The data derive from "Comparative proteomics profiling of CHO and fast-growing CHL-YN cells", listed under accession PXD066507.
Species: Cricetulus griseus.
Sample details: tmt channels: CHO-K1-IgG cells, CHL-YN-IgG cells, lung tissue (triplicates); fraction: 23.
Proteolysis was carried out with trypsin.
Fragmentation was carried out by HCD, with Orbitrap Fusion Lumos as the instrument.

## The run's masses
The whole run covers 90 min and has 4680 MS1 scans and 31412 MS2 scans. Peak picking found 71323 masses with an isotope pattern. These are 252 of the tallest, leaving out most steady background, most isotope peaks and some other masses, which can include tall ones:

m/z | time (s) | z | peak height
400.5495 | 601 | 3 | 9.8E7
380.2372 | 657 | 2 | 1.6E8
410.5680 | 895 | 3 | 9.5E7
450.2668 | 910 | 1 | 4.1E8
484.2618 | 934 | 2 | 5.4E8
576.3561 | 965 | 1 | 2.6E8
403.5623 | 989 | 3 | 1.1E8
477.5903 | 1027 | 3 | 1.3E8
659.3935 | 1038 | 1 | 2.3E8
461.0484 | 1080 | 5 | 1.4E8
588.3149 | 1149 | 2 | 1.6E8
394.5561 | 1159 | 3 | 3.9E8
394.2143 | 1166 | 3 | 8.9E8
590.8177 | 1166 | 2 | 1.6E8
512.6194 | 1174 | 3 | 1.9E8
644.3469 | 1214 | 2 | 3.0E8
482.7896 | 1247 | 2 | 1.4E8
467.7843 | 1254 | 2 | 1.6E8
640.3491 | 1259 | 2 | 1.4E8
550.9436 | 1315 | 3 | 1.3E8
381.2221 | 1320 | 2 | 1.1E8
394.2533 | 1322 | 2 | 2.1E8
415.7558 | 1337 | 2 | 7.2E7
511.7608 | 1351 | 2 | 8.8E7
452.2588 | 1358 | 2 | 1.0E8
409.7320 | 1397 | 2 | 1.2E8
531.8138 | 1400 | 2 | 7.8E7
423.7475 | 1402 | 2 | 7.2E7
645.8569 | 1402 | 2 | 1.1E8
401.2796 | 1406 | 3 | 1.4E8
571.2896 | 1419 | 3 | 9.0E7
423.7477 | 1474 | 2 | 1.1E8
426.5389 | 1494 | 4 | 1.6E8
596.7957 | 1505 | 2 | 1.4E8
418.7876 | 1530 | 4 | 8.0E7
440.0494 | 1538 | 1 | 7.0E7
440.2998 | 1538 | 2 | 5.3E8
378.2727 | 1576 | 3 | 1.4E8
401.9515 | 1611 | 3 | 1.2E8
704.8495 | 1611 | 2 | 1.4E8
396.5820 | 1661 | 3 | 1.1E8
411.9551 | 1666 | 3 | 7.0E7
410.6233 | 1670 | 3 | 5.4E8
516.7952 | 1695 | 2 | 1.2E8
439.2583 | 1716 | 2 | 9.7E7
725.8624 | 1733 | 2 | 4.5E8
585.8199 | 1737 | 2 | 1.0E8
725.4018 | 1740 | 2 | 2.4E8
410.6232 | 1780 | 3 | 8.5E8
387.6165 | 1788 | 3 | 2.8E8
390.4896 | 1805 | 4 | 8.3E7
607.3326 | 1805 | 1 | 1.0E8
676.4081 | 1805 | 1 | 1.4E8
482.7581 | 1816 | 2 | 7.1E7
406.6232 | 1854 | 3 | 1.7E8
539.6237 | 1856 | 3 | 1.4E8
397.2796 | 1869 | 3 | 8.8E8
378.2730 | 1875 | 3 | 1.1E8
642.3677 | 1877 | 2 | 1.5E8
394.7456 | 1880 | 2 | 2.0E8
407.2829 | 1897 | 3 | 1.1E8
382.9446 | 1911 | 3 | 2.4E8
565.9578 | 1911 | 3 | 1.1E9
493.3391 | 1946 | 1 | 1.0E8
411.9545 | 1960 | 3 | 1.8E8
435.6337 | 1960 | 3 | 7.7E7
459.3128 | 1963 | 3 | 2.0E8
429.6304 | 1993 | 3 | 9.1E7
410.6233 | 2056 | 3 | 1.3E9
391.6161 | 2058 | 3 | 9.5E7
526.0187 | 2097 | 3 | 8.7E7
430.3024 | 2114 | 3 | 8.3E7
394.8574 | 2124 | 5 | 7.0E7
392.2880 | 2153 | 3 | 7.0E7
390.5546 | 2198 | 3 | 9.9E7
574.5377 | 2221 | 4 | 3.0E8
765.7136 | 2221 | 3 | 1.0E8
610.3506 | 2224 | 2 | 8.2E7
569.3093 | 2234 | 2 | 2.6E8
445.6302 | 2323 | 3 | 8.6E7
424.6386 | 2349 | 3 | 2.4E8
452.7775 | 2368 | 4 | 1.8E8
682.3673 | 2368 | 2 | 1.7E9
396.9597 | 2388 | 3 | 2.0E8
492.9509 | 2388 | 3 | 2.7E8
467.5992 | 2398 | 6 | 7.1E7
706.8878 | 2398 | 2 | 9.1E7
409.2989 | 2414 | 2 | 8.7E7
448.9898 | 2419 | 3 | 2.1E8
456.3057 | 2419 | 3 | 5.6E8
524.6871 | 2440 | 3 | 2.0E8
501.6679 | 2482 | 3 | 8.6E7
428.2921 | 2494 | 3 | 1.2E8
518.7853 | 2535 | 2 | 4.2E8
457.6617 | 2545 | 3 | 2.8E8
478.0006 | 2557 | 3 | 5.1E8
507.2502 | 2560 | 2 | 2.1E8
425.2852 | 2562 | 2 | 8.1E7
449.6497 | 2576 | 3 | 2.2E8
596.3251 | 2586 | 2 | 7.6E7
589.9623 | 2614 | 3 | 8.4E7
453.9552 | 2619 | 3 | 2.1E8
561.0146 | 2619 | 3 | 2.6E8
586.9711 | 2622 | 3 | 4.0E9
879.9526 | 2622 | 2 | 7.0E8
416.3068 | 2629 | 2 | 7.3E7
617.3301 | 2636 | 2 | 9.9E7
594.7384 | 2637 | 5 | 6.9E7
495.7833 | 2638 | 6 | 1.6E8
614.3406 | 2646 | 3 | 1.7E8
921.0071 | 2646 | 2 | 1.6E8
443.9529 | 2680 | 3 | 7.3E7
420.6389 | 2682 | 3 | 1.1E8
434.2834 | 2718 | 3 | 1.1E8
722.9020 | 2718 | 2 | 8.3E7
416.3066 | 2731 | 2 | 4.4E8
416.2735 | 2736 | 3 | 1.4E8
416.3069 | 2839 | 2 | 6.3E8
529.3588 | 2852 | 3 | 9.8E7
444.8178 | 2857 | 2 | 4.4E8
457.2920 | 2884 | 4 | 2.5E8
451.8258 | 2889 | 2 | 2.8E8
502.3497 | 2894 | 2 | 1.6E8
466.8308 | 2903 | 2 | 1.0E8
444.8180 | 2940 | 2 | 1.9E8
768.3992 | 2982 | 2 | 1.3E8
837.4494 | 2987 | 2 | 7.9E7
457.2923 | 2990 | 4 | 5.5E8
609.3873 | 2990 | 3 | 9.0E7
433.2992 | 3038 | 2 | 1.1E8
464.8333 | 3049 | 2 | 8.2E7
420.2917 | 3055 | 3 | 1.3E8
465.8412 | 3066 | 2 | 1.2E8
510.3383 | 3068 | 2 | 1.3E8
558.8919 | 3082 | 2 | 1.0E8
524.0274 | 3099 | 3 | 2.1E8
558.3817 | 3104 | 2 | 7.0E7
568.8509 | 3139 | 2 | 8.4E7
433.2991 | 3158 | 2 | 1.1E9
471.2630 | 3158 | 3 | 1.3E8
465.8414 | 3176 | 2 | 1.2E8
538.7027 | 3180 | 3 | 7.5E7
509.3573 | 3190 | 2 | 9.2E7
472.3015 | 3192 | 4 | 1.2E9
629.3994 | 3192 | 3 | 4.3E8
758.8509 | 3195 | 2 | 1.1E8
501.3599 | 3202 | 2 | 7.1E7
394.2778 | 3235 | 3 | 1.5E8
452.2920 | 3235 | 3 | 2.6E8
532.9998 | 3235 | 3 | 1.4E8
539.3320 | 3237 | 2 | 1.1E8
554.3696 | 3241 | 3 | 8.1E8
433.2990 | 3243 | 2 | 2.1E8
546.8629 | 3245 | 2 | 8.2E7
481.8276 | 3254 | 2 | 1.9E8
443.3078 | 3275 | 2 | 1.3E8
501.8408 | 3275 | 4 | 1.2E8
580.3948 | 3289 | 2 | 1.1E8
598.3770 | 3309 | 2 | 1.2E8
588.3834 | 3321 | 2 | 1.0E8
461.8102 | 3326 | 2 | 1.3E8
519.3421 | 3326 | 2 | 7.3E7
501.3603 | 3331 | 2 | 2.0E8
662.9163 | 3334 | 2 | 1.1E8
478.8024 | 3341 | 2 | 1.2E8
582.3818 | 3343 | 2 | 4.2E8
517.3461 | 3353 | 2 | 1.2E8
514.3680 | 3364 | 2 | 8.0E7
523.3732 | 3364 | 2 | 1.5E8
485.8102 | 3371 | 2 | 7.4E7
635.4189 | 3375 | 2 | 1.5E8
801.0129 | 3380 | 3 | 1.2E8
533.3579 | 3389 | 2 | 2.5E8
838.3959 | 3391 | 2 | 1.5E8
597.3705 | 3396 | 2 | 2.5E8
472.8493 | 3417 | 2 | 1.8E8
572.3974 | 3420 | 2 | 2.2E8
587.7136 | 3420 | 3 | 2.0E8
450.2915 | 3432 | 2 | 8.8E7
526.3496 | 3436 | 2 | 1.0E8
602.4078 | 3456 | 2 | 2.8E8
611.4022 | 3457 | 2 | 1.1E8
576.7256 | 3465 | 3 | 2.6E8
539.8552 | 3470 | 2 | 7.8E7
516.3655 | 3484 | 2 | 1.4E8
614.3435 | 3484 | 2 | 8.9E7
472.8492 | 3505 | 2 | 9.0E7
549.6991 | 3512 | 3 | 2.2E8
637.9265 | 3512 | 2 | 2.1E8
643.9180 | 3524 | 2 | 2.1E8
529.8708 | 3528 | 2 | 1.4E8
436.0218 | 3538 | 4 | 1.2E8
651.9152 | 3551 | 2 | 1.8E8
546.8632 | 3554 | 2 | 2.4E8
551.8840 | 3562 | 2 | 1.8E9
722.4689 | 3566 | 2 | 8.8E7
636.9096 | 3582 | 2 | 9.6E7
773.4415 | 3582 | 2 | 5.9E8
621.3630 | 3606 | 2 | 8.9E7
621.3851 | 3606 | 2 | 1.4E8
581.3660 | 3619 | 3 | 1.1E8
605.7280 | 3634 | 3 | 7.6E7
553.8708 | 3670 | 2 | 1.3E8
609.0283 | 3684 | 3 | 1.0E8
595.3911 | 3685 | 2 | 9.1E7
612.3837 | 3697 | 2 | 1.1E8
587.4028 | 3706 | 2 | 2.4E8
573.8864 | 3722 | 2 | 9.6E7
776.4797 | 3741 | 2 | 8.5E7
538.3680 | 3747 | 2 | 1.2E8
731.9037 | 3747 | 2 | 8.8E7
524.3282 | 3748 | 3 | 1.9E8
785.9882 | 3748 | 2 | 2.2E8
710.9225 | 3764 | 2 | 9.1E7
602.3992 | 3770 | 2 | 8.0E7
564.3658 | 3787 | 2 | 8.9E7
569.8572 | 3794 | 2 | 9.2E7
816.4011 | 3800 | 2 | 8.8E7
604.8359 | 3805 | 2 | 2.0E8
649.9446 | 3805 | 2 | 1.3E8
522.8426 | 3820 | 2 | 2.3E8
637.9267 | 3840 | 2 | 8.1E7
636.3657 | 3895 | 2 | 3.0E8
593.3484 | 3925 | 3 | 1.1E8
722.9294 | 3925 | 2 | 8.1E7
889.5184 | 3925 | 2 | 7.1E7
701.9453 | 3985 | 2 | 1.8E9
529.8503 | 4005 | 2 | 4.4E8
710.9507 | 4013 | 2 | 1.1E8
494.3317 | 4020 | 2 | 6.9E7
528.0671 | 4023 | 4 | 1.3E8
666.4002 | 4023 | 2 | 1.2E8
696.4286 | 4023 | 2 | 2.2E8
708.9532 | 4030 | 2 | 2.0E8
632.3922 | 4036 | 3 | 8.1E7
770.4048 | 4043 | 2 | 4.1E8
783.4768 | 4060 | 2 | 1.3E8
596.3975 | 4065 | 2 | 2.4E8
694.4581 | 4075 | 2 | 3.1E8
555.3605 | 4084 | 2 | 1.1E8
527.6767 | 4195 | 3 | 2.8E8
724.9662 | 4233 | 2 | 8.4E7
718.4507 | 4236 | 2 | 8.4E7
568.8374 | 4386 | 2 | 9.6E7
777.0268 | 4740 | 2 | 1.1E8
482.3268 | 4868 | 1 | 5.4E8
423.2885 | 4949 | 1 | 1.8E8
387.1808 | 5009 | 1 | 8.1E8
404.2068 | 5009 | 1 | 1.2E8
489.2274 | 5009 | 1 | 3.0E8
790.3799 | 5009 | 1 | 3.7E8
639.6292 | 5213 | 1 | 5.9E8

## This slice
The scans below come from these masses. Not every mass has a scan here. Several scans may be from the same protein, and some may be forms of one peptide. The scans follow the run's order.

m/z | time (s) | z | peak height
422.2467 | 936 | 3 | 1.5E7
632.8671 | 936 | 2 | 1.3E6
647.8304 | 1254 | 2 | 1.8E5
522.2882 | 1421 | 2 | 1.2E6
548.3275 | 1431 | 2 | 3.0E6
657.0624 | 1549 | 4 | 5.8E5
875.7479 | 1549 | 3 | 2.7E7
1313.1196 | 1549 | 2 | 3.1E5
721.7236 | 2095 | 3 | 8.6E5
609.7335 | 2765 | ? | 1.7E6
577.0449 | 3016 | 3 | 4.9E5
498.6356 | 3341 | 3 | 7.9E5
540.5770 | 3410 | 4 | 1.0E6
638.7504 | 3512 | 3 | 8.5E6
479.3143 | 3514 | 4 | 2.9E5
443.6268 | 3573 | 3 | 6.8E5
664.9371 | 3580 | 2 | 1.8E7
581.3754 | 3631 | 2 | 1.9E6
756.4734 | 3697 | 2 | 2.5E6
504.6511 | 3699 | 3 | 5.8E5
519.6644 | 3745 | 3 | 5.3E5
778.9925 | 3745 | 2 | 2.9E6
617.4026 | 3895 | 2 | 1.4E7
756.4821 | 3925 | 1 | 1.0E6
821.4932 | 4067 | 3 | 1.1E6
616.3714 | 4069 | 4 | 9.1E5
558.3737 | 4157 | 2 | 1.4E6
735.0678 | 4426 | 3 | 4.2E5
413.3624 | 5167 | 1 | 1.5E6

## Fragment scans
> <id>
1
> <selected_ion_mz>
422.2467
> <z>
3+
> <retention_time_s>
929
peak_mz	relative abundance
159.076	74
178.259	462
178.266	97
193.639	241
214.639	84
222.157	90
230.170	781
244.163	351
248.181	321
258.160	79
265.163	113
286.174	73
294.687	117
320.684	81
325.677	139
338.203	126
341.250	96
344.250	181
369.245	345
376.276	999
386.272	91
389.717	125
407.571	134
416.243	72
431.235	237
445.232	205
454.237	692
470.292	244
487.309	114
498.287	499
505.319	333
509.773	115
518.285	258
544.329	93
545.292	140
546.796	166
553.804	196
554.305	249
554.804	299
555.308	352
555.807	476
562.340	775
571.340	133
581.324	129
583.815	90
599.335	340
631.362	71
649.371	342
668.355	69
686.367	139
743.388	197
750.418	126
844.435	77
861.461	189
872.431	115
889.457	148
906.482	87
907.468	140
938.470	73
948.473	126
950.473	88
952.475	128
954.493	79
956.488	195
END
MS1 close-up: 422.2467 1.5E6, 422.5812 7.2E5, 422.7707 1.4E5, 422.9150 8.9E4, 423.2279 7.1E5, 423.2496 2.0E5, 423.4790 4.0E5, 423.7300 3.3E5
Potential peptides:
1. [TMT6plex]-RETSGEK[TMT6plex] (high, 99%)
Fragment matches: b1^2 = 193.639, intact tag = 230.170, b2^2 = 258.160, y1 = 376.276, b1 = 386.272, precursor-H2O^3 = 416.243, b6^2 = 445.232, y2-H2O = 487.309, b2-NH3 = 498.287, y2 = 505.319, y3-H2O = 544.329, y3 = 562.340, b3-NH3 = 599.335, y4-H2O = 631.362, y4 = 649.371, b4-NH3 = 686.367, b5-NH3 = 743.388, y5 = 750.418, a6 = 861.461, b6-NH3 = 872.431, b6 = 889.457

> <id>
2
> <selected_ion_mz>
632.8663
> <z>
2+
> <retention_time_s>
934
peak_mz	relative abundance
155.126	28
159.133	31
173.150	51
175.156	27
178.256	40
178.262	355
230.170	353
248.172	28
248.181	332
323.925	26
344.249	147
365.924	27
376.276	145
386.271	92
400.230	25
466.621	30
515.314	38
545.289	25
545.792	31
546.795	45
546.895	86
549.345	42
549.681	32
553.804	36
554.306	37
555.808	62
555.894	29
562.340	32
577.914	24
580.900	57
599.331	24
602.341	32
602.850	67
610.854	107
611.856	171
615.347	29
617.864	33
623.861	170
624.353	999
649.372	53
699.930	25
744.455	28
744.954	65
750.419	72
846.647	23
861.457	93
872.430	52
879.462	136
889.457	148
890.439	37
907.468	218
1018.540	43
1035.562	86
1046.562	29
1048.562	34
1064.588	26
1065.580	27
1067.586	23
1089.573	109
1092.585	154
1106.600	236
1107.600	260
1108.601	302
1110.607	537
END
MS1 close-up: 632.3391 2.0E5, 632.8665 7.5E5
The same neutral mass as scan 1, at another charge and at about the same time. Shared peaks include scan 1's b1, b6, y1, y3, y4 and y5.
Potential peptides:
1. [TMT6plex]-RETSGEK[TMT6plex] (high, 98%)
Fragment matches: intact tag = 230.170, y1 = 376.276, b1 = 386.271, b2 = 515.314, y3 = 562.340, b3-NH3 = 599.331, precursor-H2O^2 = 623.861, precursor-NH3^2 = 624.353, y4 = 649.372, y5 = 750.419, y6-H2O = 861.457, b6-NH3 = 872.430, y6 = 879.462, b6 = 889.457

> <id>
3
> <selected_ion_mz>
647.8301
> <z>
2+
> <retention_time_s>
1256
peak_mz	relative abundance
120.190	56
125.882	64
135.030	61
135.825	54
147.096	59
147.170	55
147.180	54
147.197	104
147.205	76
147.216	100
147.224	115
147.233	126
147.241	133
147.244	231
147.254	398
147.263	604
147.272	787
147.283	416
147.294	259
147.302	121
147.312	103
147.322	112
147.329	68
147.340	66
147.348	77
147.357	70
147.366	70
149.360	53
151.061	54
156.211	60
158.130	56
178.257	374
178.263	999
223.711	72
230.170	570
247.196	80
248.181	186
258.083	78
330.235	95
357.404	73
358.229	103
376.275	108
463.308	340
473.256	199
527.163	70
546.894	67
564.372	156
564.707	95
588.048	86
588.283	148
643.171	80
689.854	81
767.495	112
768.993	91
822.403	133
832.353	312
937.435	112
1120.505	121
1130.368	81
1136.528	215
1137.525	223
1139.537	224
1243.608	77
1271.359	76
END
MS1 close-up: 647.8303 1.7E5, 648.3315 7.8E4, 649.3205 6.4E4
Potential peptides:
1. [TMT6plex]-QDDEDSK[TMT6plex] (fairly high, 90%)
Fragment matches: intact tag = 230.170, a1 = 330.235, b1 = 358.229, y1 = 376.275, y2 = 463.308, b2 = 473.256, b3 = 588.283, y5 = 822.403, b5 = 832.353, y6 = 937.435

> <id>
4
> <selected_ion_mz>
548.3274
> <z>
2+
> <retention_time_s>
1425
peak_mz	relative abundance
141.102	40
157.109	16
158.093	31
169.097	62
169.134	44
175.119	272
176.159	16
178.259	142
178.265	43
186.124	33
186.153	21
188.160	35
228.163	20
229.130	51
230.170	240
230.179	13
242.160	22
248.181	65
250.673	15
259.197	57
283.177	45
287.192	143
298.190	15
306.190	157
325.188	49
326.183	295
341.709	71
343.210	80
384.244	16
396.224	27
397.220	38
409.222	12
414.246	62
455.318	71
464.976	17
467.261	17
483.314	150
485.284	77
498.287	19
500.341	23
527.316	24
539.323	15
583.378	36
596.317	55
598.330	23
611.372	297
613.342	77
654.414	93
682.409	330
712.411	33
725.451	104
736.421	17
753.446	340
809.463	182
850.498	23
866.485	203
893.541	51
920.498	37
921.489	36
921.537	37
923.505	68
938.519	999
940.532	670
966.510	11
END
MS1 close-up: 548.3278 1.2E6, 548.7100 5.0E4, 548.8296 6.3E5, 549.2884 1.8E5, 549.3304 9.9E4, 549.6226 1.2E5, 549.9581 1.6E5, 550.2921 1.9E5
Potential peptides:
1. [TMT6plex]-GPVQAAPAR (high, 99%)
Fragment matches: int. AP-CO = 141.102, y1-H2O = 157.109, y1-NH3 = 158.093, int. AP = 169.097, y1 = 175.119, y2-NH3 = 229.130, intact tag = 230.170, a1 = 259.197, b1 = 287.192, int. PVQ = 325.188, y3-NH3 = 326.183, y3 = 343.210, b2 = 384.244, int. PVQA = 396.224, y4-NH3 = 397.220, y4 = 414.246, a3 = 455.318, int. PVQAA = 467.261, b3 = 483.314, y5 = 485.284, precursor-H2O^2 = 539.323, a4 = 583.378, y6-NH3 = 596.317, b4 = 611.372, y6 = 613.342, a5 = 654.414, b5 = 682.409, y7 = 712.411, a6 = 725.451, b6-NH3 = 736.421, b6 = 753.446, y8 = 809.463, b7 = 850.498, a8 = 893.541, b8 = 921.537

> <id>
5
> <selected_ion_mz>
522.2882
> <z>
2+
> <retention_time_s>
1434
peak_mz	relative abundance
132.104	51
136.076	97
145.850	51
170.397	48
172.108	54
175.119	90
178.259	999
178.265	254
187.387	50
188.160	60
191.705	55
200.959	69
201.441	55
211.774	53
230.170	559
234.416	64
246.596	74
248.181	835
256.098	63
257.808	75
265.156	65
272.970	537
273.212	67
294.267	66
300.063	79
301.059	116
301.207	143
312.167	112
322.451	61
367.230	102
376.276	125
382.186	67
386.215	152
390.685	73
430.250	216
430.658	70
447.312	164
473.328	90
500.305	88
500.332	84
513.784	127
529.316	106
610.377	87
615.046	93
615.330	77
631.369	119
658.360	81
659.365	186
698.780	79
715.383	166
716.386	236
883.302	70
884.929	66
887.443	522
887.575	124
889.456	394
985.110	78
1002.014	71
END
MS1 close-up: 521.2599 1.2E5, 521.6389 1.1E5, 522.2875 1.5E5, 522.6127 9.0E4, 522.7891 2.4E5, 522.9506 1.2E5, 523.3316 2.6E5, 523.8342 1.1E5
Potential peptides:
1. [TMT6plex]-AEVEGPGR (fairly high, 90%)
Fragment matches: y1 = 175.119, intact tag = 230.170, a1 = 273.212, b1 = 301.207, y3-NH3 = 312.167, y4 = 386.215, b2 = 430.250, b3 = 529.316, b4 = 658.360, b5 = 715.383

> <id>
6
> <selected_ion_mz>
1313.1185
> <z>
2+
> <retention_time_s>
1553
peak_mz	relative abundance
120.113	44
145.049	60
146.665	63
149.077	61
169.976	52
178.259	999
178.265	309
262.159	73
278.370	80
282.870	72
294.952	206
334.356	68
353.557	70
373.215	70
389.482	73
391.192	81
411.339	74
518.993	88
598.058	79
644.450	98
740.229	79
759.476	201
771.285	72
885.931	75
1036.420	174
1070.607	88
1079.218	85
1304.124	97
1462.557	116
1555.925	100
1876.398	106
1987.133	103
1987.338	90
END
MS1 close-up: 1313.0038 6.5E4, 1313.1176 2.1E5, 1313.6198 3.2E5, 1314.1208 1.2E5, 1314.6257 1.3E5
Potential peptides:
1. [TMT6plex]-K[TMT6plex]GDVEGSQSQDEGEGSGESER (low, 60%)
Fragment matches: y3 = 391.192, b2 = 644.450, b3 = 759.476, y10 = 1036.420, precursor-H2O^2 = 1304.124

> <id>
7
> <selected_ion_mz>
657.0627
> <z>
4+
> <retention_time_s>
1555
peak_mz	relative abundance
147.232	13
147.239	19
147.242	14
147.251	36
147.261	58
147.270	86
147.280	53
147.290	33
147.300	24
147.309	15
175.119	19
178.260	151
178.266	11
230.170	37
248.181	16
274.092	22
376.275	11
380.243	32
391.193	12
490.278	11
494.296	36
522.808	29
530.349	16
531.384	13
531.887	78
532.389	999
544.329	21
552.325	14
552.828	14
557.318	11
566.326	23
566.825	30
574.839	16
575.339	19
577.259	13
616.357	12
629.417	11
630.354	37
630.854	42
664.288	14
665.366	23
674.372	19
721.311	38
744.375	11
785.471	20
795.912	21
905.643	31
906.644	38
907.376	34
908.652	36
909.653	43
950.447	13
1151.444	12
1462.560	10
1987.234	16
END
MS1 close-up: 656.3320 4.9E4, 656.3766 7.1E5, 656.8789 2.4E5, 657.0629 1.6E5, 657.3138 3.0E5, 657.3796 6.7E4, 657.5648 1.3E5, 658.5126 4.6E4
Potential peptides:
1. [TMT6plex]-K[TMT6plex]GDVEGSQSQDEGEGSGESER (fairly high, 90%)
Fragment matches: y1 = 175.119, intact tag = 230.170, b3^2 = 380.243, y3 = 391.193, b5^2 = 494.296, b6^2 = 522.808, b7-H2O^2 = 557.318, b7^2 = 566.326, b7^2 M+1 = 566.825, y5 = 577.259, b8^2 = 630.354, b8^2 M+1 = 630.854, y6 = 664.288, y7 = 721.311, y9 = 907.376, y11 = 1151.444

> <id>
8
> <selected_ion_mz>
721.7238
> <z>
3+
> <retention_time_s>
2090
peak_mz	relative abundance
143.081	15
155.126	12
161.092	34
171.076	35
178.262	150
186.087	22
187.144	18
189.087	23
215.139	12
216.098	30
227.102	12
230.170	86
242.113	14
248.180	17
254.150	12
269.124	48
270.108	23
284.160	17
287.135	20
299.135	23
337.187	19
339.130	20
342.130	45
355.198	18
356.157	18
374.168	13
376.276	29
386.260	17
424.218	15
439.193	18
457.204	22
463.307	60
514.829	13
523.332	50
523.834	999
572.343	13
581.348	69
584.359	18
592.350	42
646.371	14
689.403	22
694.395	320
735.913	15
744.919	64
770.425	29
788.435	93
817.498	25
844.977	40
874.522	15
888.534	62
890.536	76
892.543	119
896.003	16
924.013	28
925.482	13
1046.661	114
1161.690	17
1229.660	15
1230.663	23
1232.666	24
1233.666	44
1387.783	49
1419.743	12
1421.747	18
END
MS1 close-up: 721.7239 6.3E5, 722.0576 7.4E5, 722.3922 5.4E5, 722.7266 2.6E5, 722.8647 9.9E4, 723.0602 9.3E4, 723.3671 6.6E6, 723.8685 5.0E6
Potential peptides:
1. TSQGTLSTPEDPK[TMT6plex]ESK[TMT6plex] (high, 99%)
Fragment matches: a2 = 161.092, b2-H2O = 171.076, int. QG = 186.087, int. TL-CO = 187.144, b2 = 189.087, int. TL = 215.139, int. SQ = 216.098, int. PE = 227.102, intact tag = 230.170, int. QGT-H2O = 269.124, int. QGT = 287.135, b3-H2O = 299.135, int. PED = 342.130, b4-H2O = 356.157, b4 = 374.168, y1 = 376.276, b5-H2O = 457.204, y2 = 463.307, y5-H2O^2 = 514.829, y5^2 = 523.834, y6-H2O^2 = 572.343, y6^2 = 581.348, int. PK[TMT6plex]E = 584.359, y3 = 592.350, y8^2 = 694.395, y9-H2O^2 = 735.913, y9^2 = 744.919, y10^2 = 788.435, y11^2 = 844.977, y13^2 = 924.013, int. PEDPK[TMT6plex]E = 925.482, y5 = 1046.661, y6 = 1161.690, y8 = 1387.783

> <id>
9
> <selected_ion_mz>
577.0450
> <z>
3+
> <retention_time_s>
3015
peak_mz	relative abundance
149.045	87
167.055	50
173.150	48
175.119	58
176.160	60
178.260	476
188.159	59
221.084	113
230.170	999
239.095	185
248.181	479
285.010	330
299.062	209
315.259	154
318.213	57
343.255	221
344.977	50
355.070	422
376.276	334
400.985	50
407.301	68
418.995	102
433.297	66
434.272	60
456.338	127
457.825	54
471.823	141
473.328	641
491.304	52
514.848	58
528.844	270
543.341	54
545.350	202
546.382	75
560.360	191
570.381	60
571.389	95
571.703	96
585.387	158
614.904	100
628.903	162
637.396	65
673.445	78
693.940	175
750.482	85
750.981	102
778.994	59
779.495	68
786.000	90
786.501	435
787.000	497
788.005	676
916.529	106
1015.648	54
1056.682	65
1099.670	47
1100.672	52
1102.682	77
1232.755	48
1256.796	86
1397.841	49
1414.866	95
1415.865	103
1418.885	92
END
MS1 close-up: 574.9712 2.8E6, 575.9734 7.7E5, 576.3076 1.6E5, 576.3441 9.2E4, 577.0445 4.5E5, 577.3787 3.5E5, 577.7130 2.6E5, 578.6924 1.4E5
Potential peptides:
1. [TMT6plex]-IIK[TMT6plex]ENLSPK[TMT6plex] (high, 99%)
Fragment matches: intact tag = 230.170, a1 = 315.259, b1 = 343.255, y1 = 376.276, b3^2 = 407.301, b2 = 456.338, b4^2 = 471.823, y2 = 473.328, b5^2 = 528.844, y3 = 560.360, b6^2 = 585.387, b7^2 = 628.903, y7^2 = 637.396, y4 = 673.445, y8^2 = 693.940, y6 = 916.529, b5 = 1056.682, b7 = 1256.796

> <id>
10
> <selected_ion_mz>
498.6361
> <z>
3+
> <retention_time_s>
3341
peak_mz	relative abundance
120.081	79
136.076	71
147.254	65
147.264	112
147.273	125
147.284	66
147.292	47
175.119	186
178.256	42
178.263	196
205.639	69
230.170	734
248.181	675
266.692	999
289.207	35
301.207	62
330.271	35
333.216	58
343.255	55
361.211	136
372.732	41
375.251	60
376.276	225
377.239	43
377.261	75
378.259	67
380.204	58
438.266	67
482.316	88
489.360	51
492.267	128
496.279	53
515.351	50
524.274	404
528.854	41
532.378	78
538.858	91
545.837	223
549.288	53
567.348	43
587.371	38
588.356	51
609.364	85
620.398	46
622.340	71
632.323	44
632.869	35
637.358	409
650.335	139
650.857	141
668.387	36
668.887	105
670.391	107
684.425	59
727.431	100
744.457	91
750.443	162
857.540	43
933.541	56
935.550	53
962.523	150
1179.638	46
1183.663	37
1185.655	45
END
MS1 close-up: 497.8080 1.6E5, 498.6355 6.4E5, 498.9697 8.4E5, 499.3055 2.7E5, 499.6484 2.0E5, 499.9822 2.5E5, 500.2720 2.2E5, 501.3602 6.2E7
Potential peptides:
1. [TMT6plex]-MYLLPDK[TMT6plex]R (high, 99%)
Fragment matches: immonium Y = 136.076, y1 = 175.119, intact tag = 230.170, y2^2 = 266.692, a1 = 333.216, b1 = 361.211, y4^2 = 372.732, a2 = 496.279, y2-NH3 = 515.351, b2 = 524.274, y2 = 532.378, y7^2 = 567.348, a3 = 609.364, b3 = 637.358, y4-NH3 = 727.431, y4 = 744.457, b4 = 750.443, y5 = 857.540, b6 = 962.523

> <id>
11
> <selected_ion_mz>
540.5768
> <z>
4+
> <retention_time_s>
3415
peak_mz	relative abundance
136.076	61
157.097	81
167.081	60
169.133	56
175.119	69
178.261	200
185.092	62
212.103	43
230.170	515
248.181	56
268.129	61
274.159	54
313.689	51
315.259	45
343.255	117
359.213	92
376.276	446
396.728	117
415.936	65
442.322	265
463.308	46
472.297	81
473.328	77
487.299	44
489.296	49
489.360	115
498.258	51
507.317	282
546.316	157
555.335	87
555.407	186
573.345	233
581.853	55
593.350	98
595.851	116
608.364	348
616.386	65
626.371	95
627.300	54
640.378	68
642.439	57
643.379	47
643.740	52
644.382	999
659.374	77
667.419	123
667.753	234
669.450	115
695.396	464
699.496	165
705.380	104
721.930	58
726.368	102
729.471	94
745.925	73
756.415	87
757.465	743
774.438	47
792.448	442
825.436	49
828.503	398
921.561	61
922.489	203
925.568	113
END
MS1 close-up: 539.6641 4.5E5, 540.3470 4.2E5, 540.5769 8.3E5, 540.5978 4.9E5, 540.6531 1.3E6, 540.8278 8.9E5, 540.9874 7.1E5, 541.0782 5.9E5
Potential peptides:
1. [TMT6plex]-IVLNPNK[TMT6plex]PVVEWHR (fairly high, 90%)
Fragment matches: y1 = 175.119, intact tag = 230.170, a1 = 315.259, b1 = 343.255, b2 = 442.322, y3 = 498.258, b3 = 555.407, y4 = 627.300, y8^2 = 640.378, b4 = 669.450, y5 = 726.368, y10^2 = 745.925, y6 = 825.436, y7 = 922.489
Probably mixed in: [TMT6plex]-EITALAPSTMK[TMT6plex] (3+, m/z 540.65): y1 = 376.276, b2 = 472.297, y2 = 507.317, b3 = 573.345, y3 = 608.364, b4 = 644.382, y4 = 695.396, b5 = 757.465, y5 = 792.448, b6 = 828.503

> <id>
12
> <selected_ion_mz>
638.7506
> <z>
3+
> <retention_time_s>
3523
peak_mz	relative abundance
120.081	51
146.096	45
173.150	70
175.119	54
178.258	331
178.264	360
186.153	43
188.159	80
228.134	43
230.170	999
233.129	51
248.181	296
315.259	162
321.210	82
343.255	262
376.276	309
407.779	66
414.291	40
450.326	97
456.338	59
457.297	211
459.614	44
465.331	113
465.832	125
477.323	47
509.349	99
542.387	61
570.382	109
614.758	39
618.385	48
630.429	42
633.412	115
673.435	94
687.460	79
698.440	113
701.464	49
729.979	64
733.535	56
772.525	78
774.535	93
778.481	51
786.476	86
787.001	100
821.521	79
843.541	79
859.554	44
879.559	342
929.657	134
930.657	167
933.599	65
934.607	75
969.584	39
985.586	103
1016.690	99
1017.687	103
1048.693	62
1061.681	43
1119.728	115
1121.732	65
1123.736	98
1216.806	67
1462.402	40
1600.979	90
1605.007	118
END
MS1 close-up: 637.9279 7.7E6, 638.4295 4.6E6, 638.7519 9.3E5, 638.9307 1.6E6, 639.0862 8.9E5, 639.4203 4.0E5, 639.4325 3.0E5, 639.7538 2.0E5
Potential peptides:
1. [TMT6plex]-LNIQSLSPVK[TMT6plex]K[TMT6plex] (high, 99%)
Fragment matches: intact tag = 230.170, a1 = 315.259, b1 = 343.255, y1 = 376.276, b2 = 457.297, y4^2 = 465.331, y4^2 M+1 = 465.832, a3 = 542.387, b3 = 570.382, b4 = 698.440, y2 = 733.535, y4 = 929.657, b7 = 985.586, y5 = 1016.690, y5 M+1 = 1017.687, y7 = 1216.806

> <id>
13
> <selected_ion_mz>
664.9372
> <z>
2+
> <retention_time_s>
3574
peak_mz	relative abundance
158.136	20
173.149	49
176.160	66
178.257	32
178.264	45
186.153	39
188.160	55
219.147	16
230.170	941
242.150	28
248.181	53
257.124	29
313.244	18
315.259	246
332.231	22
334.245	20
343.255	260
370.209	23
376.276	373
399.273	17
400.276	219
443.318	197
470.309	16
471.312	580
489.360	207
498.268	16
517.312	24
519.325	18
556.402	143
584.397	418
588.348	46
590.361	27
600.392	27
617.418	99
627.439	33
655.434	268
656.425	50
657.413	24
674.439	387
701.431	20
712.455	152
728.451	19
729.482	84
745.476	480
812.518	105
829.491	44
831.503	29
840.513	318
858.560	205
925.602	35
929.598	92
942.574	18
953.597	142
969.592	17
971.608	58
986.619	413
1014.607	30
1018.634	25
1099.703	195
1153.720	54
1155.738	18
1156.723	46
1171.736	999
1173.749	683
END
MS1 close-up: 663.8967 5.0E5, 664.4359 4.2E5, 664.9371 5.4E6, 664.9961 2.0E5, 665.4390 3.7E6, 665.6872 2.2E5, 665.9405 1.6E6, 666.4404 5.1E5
Potential peptides:
1. [TMT6plex]-LGAIAGQLK[TMT6plex] (high, 99%)
Fragment matches: intact tag = 230.170, int. QL = 242.150, int. AGQ = 257.124, a1 = 315.259, b1 = 343.255, int. IAGQ = 370.209, y1 = 376.276, b2 = 400.276, a3 = 443.318, b3 = 471.312, y2 = 489.360, a4 = 556.402, b4 = 584.397, y3-NH3 = 600.392, y3 = 617.418, a5 = 627.439, b5 = 655.434, precursor-NH3^2 = 656.425, y4-NH3 = 657.413, y4 = 674.439, b6 = 712.455, y5-NH3 = 728.451, y5 = 745.476, a7 = 812.518, b7 = 840.513, y6 = 858.560, a8 = 925.602, y7 = 929.598, b8 = 953.597, y8-NH3 = 969.592, y8 = 986.619

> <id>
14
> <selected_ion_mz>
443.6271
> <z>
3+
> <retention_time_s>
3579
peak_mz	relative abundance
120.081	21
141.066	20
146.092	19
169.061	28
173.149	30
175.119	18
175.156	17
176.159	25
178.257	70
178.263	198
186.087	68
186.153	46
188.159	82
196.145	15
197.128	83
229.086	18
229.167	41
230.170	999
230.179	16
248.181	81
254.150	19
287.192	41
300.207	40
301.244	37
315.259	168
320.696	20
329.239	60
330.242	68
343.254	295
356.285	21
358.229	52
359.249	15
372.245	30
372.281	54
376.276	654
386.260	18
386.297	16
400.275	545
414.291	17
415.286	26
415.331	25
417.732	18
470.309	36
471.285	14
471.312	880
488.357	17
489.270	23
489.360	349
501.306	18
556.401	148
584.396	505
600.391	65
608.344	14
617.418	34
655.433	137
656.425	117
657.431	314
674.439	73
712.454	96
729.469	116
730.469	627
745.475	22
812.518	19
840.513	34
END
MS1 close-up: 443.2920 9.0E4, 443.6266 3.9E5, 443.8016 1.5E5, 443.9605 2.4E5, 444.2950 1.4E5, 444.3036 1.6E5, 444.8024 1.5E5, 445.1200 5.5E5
Same neutral mass as scan 13, in a different charge state and at about the same time. Recurring here: that scan's b5, b6, b7, y1, y2, y3, y4 and y5.
Potential peptides:
1. [TMT6plex]-LGAIAGQLK[TMT6plex] (high, 99%)
Fragment matches: int. GQ = 186.087, intact tag = 230.170, a1 = 315.259, b1 = 343.254, y1-NH3 = 359.249, a2 = 372.281, y1 = 376.276, b2 = 400.275, b3 = 471.312, y2 = 489.360, a4 = 556.401, b4 = 584.396, y3-NH3 = 600.391, y3 = 617.418, b5 = 655.433, y4-H2O = 656.425, y4 = 674.439, b6 = 712.454, y5 = 745.475, a7 = 812.518, b7 = 840.513

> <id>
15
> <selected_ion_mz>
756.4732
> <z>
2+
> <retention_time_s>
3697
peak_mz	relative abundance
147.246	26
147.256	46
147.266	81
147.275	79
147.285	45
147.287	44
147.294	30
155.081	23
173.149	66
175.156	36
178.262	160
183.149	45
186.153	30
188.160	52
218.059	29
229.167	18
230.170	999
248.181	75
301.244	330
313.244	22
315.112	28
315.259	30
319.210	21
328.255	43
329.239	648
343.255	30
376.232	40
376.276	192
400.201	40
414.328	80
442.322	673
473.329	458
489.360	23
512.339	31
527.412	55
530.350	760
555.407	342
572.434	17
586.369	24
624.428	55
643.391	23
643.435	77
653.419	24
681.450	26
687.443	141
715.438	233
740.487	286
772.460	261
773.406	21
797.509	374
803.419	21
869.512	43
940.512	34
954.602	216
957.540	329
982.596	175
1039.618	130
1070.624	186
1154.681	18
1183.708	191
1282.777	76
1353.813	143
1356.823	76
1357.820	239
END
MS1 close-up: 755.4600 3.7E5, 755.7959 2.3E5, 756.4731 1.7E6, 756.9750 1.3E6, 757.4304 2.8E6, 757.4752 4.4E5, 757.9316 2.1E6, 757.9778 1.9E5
Potential peptides:
1. [TMT6plex]-VLLC[Carbamidomethyl]GPIGPK[TMT6plex] (high, 99%)
Fragment matches: int. GP = 155.081, int. C[Carbamidomethyl]G = 218.059, intact tag = 230.170, a1 = 301.244, int. C[Carbamidomethyl]GP = 315.112, b1 = 329.239, y1 = 376.276, a2 = 414.328, b2 = 442.322, y2 = 473.329, y3-H2O = 512.339, a3 = 527.412, y3 = 530.350, b3 = 555.407, y4 = 643.435, a4 = 687.443, b4 = 715.438, y5 = 740.487, b5 = 772.460, y6 = 797.509, b6 = 869.512, y7-NH3 = 940.512, a7 = 954.602, y7 = 957.540, b7 = 982.596, b8 = 1039.618, y8 = 1070.624, y9 = 1183.708

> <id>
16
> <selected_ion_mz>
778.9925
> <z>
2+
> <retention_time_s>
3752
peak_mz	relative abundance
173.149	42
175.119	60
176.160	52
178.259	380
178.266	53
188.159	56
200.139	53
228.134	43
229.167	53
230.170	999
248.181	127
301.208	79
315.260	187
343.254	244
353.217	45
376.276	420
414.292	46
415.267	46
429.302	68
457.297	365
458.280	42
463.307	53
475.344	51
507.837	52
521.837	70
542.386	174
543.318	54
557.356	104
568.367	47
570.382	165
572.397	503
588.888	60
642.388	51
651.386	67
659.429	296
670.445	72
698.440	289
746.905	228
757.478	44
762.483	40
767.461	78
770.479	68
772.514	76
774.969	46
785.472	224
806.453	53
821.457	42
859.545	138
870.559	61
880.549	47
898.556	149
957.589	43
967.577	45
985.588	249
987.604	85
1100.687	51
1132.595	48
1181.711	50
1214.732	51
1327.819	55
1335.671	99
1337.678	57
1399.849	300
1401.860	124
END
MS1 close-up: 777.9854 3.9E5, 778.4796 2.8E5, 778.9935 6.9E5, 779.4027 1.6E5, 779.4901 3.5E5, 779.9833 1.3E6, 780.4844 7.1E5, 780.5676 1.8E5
Compared with scan 12, this peptide measures about 357.26 Da lighter. Recurring here: scan 12's b1, b2, b3, b4, b7 and y1. Moved by the same mass: that scan's y4 to 572.397 (y3 here), y5 to 659.429 (y4 here), y7 to 859.545 (y6 here).
Potential peptides:
1. [TMT6plex]-LNIQSLSPVK[TMT6plex] (high, 99%)
Fragment matches: int. NI-CO = 200.139, int. NI = 228.134, intact tag = 230.170, a1 = 315.260, b1 = 343.254, y1 = 376.276, a2 = 429.302, b2 = 457.297, y2 = 475.344, a3 = 542.386, b3 = 570.382, y3 = 572.397, y4 = 659.429, a4 = 670.445, b4 = 698.440, a5 = 757.478, b5-H2O = 767.461, precursor-NH3^2 = 770.479, y5 = 772.514, b5 = 785.472, y6 = 859.545, a6 = 870.559, b6-H2O = 880.549, b6 = 898.556, a7 = 957.589, b7-H2O = 967.577, b7 = 985.588, y7 = 987.604, y8 = 1100.687, b9 = 1181.711, y9 = 1214.732

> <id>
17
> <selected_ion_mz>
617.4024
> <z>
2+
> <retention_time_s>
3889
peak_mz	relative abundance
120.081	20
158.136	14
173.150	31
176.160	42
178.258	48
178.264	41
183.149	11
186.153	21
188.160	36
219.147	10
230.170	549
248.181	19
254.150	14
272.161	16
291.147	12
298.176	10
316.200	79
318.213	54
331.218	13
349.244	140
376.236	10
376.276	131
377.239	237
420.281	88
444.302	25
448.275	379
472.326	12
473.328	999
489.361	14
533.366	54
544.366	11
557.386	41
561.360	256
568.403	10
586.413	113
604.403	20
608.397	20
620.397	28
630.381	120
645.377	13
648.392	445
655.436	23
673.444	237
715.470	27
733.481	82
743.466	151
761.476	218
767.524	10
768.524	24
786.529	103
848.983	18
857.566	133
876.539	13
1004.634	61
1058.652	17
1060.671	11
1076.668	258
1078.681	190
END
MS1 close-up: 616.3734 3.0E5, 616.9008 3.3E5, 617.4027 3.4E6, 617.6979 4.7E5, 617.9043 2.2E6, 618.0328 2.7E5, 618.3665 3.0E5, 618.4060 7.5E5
Potential peptides:
1. [TMT6plex]-FAISLPK[TMT6plex] (high, 99%)
Fragment matches: immonium F = 120.081, intact tag = 230.170, int. AIS-H2O = 254.150, int. AIS = 272.161, int. SLP = 298.176, a1 = 349.244, y1 = 376.276, b1 = 377.239, a2 = 420.281, b2 = 448.275, y2 = 473.328, a3 = 533.366, b3 = 561.360, y3-H2O = 568.403, y3 = 586.413, precursor-H2O^2 = 608.397, a4 = 620.397, b4-H2O = 630.381, b4 = 648.392, y4-H2O = 655.436, y4 = 673.444, a5 = 733.481, b5-H2O = 743.466, b5 = 761.476, y5-H2O = 768.524, y5 = 786.529, y6 = 857.566

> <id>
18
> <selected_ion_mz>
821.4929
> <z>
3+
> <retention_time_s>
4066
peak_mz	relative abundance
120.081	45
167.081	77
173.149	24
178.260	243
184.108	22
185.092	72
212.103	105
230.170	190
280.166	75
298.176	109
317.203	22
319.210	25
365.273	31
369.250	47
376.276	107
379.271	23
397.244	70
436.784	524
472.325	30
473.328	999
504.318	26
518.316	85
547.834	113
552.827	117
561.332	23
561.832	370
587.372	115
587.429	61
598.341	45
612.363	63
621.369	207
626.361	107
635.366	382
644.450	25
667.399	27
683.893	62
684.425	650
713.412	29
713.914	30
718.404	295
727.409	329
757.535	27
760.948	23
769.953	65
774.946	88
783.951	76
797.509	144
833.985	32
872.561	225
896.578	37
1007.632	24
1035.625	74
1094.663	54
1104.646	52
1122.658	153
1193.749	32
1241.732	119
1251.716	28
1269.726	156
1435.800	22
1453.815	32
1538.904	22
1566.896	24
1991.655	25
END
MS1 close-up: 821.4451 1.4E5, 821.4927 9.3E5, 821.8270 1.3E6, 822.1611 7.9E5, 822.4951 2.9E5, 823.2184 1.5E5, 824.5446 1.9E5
Potential peptides:
1. [TMT6plex]-K[TMT6plex]GIDYSFPSLVLPNPK[TMT6plex] (high, 99%)
Fragment matches: immonium F = 120.081, int. PS-H2O = 167.081, int. PN-CO = 184.108, int. PS = 185.092, int. PN = 212.103, intact tag = 230.170, int. PSL-H2O = 280.166, int. PSL = 298.176, y1 = 376.276, b3^2 = 379.271, int. PSLV = 397.244, b4^2 = 436.784, y2 = 473.328, b5^2 = 518.316, b6-H2O^2 = 552.827, b6^2 = 561.832, y3 = 587.372, b1 = 587.429, b7-H2O^2 = 626.361, b7^2 = 635.366, b2 = 644.450, y4-NH3 = 667.399, b8^2 = 683.893, y4 = 684.425, b9-H2O^2 = 718.404, b9^2 = 727.409, b3 = 757.535, b10-H2O^2 = 774.946, b10^2 = 783.951, y5 = 797.509, b4 = 872.561, y6 = 896.578, a5 = 1007.632, b5 = 1035.625, a6 = 1094.663, b6-H2O = 1104.646, b6 = 1122.658, y9 = 1193.749, a7 = 1241.732, b7-H2O = 1251.716, b7 = 1269.726, b9-H2O = 1435.800, b9 = 1453.815, a10 = 1538.904, b10 = 1566.896

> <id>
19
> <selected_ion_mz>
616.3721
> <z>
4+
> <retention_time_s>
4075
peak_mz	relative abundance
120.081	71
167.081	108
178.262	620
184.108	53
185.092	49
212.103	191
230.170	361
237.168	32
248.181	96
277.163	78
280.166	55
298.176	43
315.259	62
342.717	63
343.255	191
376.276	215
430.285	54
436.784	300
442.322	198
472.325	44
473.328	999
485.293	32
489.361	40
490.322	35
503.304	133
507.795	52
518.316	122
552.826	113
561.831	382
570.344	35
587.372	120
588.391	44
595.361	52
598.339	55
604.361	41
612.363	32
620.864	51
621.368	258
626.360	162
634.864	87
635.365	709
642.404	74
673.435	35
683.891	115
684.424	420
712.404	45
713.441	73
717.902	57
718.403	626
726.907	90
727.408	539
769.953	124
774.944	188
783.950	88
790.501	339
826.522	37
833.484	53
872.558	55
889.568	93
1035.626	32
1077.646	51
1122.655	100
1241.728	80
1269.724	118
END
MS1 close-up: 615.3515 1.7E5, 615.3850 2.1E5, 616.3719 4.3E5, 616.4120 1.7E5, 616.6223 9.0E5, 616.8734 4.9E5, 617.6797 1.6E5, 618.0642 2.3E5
The same neutral mass as scan 18, in a different charge state and at about the same time. The peaks in common include scan 18's b7^2, b8^2, b9^2, b10^2, y1, y2, y3 and y4.
Potential peptides:
1. [TMT6plex]-K[TMT6plex]GIDYSFPSLVLPNPK[TMT6plex] (high, 99%)
Fragment matches: immonium F = 120.081, int. PS-H2O = 167.081, int. PN-CO = 184.108, int. PS = 185.092, int. PN = 212.103, intact tag = 230.170, y2^2 = 237.168, int. PSL-H2O = 280.166, int. PSL = 298.176, y4^2 = 342.717, y1 = 376.276, b4^2 = 436.784, y2 = 473.328, b5^2 = 518.316, b6-H2O^2 = 552.826, b6^2 = 561.831, y3-NH3 = 570.344, y3 = 587.372, b7-H2O^2 = 626.360, b7^2 = 635.365, b8^2 = 683.891, y4 = 684.424, b9-H2O^2 = 718.403, b9^2 = 727.408, b10-H2O^2 = 774.944, b10^2 = 783.950, b11^2 = 833.484, b4 = 872.558, b5 = 1035.626, b6 = 1122.655, a7 = 1241.728, b7 = 1269.724
Probably mixed in: [TMT6plex]-AVLEALGSC[Carbamidomethyl]LNNK[TMT6plex] (3+, m/z 616.35): y2 = 490.322, y3 = 604.361, b4 = 642.404, b5 = 713.441, b6 = 826.522

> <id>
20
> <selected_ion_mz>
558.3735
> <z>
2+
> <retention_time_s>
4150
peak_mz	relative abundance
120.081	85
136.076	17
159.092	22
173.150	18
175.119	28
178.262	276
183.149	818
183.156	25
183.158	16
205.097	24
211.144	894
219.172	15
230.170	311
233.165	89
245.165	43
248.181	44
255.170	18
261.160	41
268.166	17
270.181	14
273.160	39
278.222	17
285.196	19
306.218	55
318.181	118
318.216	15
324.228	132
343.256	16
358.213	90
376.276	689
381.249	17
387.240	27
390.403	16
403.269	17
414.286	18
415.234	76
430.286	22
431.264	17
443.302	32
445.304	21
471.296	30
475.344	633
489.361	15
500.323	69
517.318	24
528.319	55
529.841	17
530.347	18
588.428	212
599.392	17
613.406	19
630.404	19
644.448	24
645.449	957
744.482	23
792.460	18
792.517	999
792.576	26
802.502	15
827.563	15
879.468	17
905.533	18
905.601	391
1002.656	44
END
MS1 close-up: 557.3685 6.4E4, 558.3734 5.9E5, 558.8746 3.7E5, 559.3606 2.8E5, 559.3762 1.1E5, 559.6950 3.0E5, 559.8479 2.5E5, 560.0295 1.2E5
Potential peptides:
1. LPLFGLVK[TMT6plex] (high, 99%)
Fragment matches: immonium F = 120.081, a2 = 183.149, int. FG = 205.097, b2 = 211.144, intact tag = 230.170, int. LF-CO = 233.165, int. LF = 261.160, int. GLV = 270.181, b3-H2O = 306.218, int. LFG = 318.181, b3 = 324.228, int. PLF = 358.213, y1 = 376.276, int. PLFG = 415.234, int. LFGL = 431.264, a4 = 443.302, b4 = 471.296, y2 = 475.344, a5 = 500.323, b5 = 528.319, y3 = 588.428, y4 = 645.449, y5 = 792.517, y6 = 905.601, y7 = 1002.656

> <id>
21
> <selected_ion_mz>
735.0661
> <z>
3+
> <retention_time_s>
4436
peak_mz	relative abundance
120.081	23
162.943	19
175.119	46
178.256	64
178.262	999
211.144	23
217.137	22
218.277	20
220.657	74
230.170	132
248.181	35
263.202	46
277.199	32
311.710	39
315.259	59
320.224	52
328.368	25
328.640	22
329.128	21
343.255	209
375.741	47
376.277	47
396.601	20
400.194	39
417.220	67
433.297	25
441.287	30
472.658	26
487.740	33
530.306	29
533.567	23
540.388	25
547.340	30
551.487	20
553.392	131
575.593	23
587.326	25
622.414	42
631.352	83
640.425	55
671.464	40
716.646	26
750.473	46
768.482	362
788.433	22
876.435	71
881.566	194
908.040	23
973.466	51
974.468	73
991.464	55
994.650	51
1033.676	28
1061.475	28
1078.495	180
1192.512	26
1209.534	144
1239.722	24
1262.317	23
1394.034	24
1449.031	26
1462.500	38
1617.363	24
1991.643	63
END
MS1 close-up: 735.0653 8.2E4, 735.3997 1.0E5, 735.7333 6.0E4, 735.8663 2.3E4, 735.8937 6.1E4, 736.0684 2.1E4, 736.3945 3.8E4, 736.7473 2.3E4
Potential peptides:
1. [TMT6plex]-IPLSQLLMSDNMTINQR (high, 99%)
Fragment matches: y1 = 175.119, int. PL = 211.144, intact tag = 230.170, a1 = 315.259, b1 = 343.255, y3-NH3 = 400.194, y3 = 417.220, y4 = 530.306, b3 = 553.392, b4-H2O = 622.414, y5 = 631.352, b4 = 640.425, b5-H2O = 750.473, b5 = 768.482, y7 = 876.435, b6 = 881.566, y8 = 991.464, b7 = 994.650, y9-NH3 = 1061.475, y9 = 1078.495, y10-NH3 = 1192.512, y10 = 1209.534

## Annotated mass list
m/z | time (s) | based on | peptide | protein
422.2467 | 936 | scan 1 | [TMT6plex]-RETSGEK[TMT6plex] | Smc3
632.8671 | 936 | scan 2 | [TMT6plex]-RETSGEK[TMT6plex] | Smc3
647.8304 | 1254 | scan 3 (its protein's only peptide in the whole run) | [TMT6plex]-QDDEDSK[TMT6plex] | Pum2 (rests on one peptide)
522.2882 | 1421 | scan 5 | [TMT6plex]-AEVEGPGR | Prx
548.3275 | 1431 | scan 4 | [TMT6plex]-GPVQAAPAR | Prx
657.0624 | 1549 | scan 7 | [TMT6plex]-K[TMT6plex]GDVEGSQSQDEGEGSGESER | Smc3
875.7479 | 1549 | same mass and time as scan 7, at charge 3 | [TMT6plex]-K[TMT6plex]GDVEGSQSQDEGEGSGESER | Smc3
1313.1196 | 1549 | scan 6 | [TMT6plex]-K[TMT6plex]GDVEGSQSQDEGEGSGESER (uncertain) | Smc3, if the peptide is right
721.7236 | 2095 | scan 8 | TSQGTLSTPEDPK[TMT6plex]ESK[TMT6plex] | Nifk
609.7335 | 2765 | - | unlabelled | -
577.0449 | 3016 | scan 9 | [TMT6plex]-IIK[TMT6plex]ENLSPK[TMT6plex] | Esyt2
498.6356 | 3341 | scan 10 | [TMT6plex]-MYLLPDK[TMT6plex]R | Esyt2
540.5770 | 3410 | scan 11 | [TMT6plex]-IVLNPNK[TMT6plex]PVVEWHR | Adpgk
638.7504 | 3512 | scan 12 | [TMT6plex]-LNIQSLSPVK[TMT6plex]K[TMT6plex] | Prx
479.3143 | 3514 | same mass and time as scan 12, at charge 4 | [TMT6plex]-LNIQSLSPVK[TMT6plex]K[TMT6plex] | Prx
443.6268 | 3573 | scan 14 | [TMT6plex]-LGAIAGQLK[TMT6plex] | Prx
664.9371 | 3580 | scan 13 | [TMT6plex]-LGAIAGQLK[TMT6plex] | Prx
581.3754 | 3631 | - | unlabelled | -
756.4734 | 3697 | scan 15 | [TMT6plex]-VLLC[Carbamidomethyl]GPIGPK[TMT6plex] | Adpgk
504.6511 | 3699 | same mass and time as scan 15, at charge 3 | [TMT6plex]-VLLC[Carbamidomethyl]GPIGPK[TMT6plex] | Adpgk
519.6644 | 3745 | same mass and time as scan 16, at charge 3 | [TMT6plex]-LNIQSLSPVK[TMT6plex] | Prx
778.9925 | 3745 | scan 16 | [TMT6plex]-LNIQSLSPVK[TMT6plex] | Prx
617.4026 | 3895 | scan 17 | [TMT6plex]-FAISLPK[TMT6plex] | Prx
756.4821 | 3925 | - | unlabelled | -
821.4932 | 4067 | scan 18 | [TMT6plex]-K[TMT6plex]GIDYSFPSLVLPNPK[TMT6plex] | Nifk
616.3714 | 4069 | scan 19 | [TMT6plex]-K[TMT6plex]GIDYSFPSLVLPNPK[TMT6plex] | Nifk
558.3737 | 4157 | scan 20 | LPLFGLVK[TMT6plex] | Prx
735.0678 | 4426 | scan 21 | [TMT6plex]-IPLSQLLMSDNMTINQR | Esyt2
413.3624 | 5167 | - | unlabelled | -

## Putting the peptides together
- Scans 1, 2 and 7: 2 peptides of Structural maintenance of chromosomes protein (Smc3, A0A9J7FPC2). These scans cover residues 246-252 and 1059-1079 of its 1217 residues. Scan 6 may belong here too.
- Scans 4, 5, 12, 13, 14, 16, 17 and 20: 7 peptides of Periaxin (Prx, A0A9J7GGT5). These scans cover residues 127-137, 177-185, 898-905, 914-920, 1039-1047 and 1239-1246 of its 1388 residues.
- Scans 8, 18 and 19: 2 peptides of MKI67 FHA domain-interacting nucleolar phosphoprotein (Nifk, G3H134). These scans cover residues 179-194 and 197-212 of its 321 residues.
- Scans 9, 10 and 21: 3 peptides of Extended synaptotagmin-2 (Esyt2, A0A9J7G002). These scans cover residues 355-363, 563-579 and 771-778 of its 865 residues.
- Scans 11 and 15: 2 peptides of ADP-dependent glucokinase (Adpgk, G3HEJ5). These scans cover residues 175-184 and 444-457 of its 496 residues.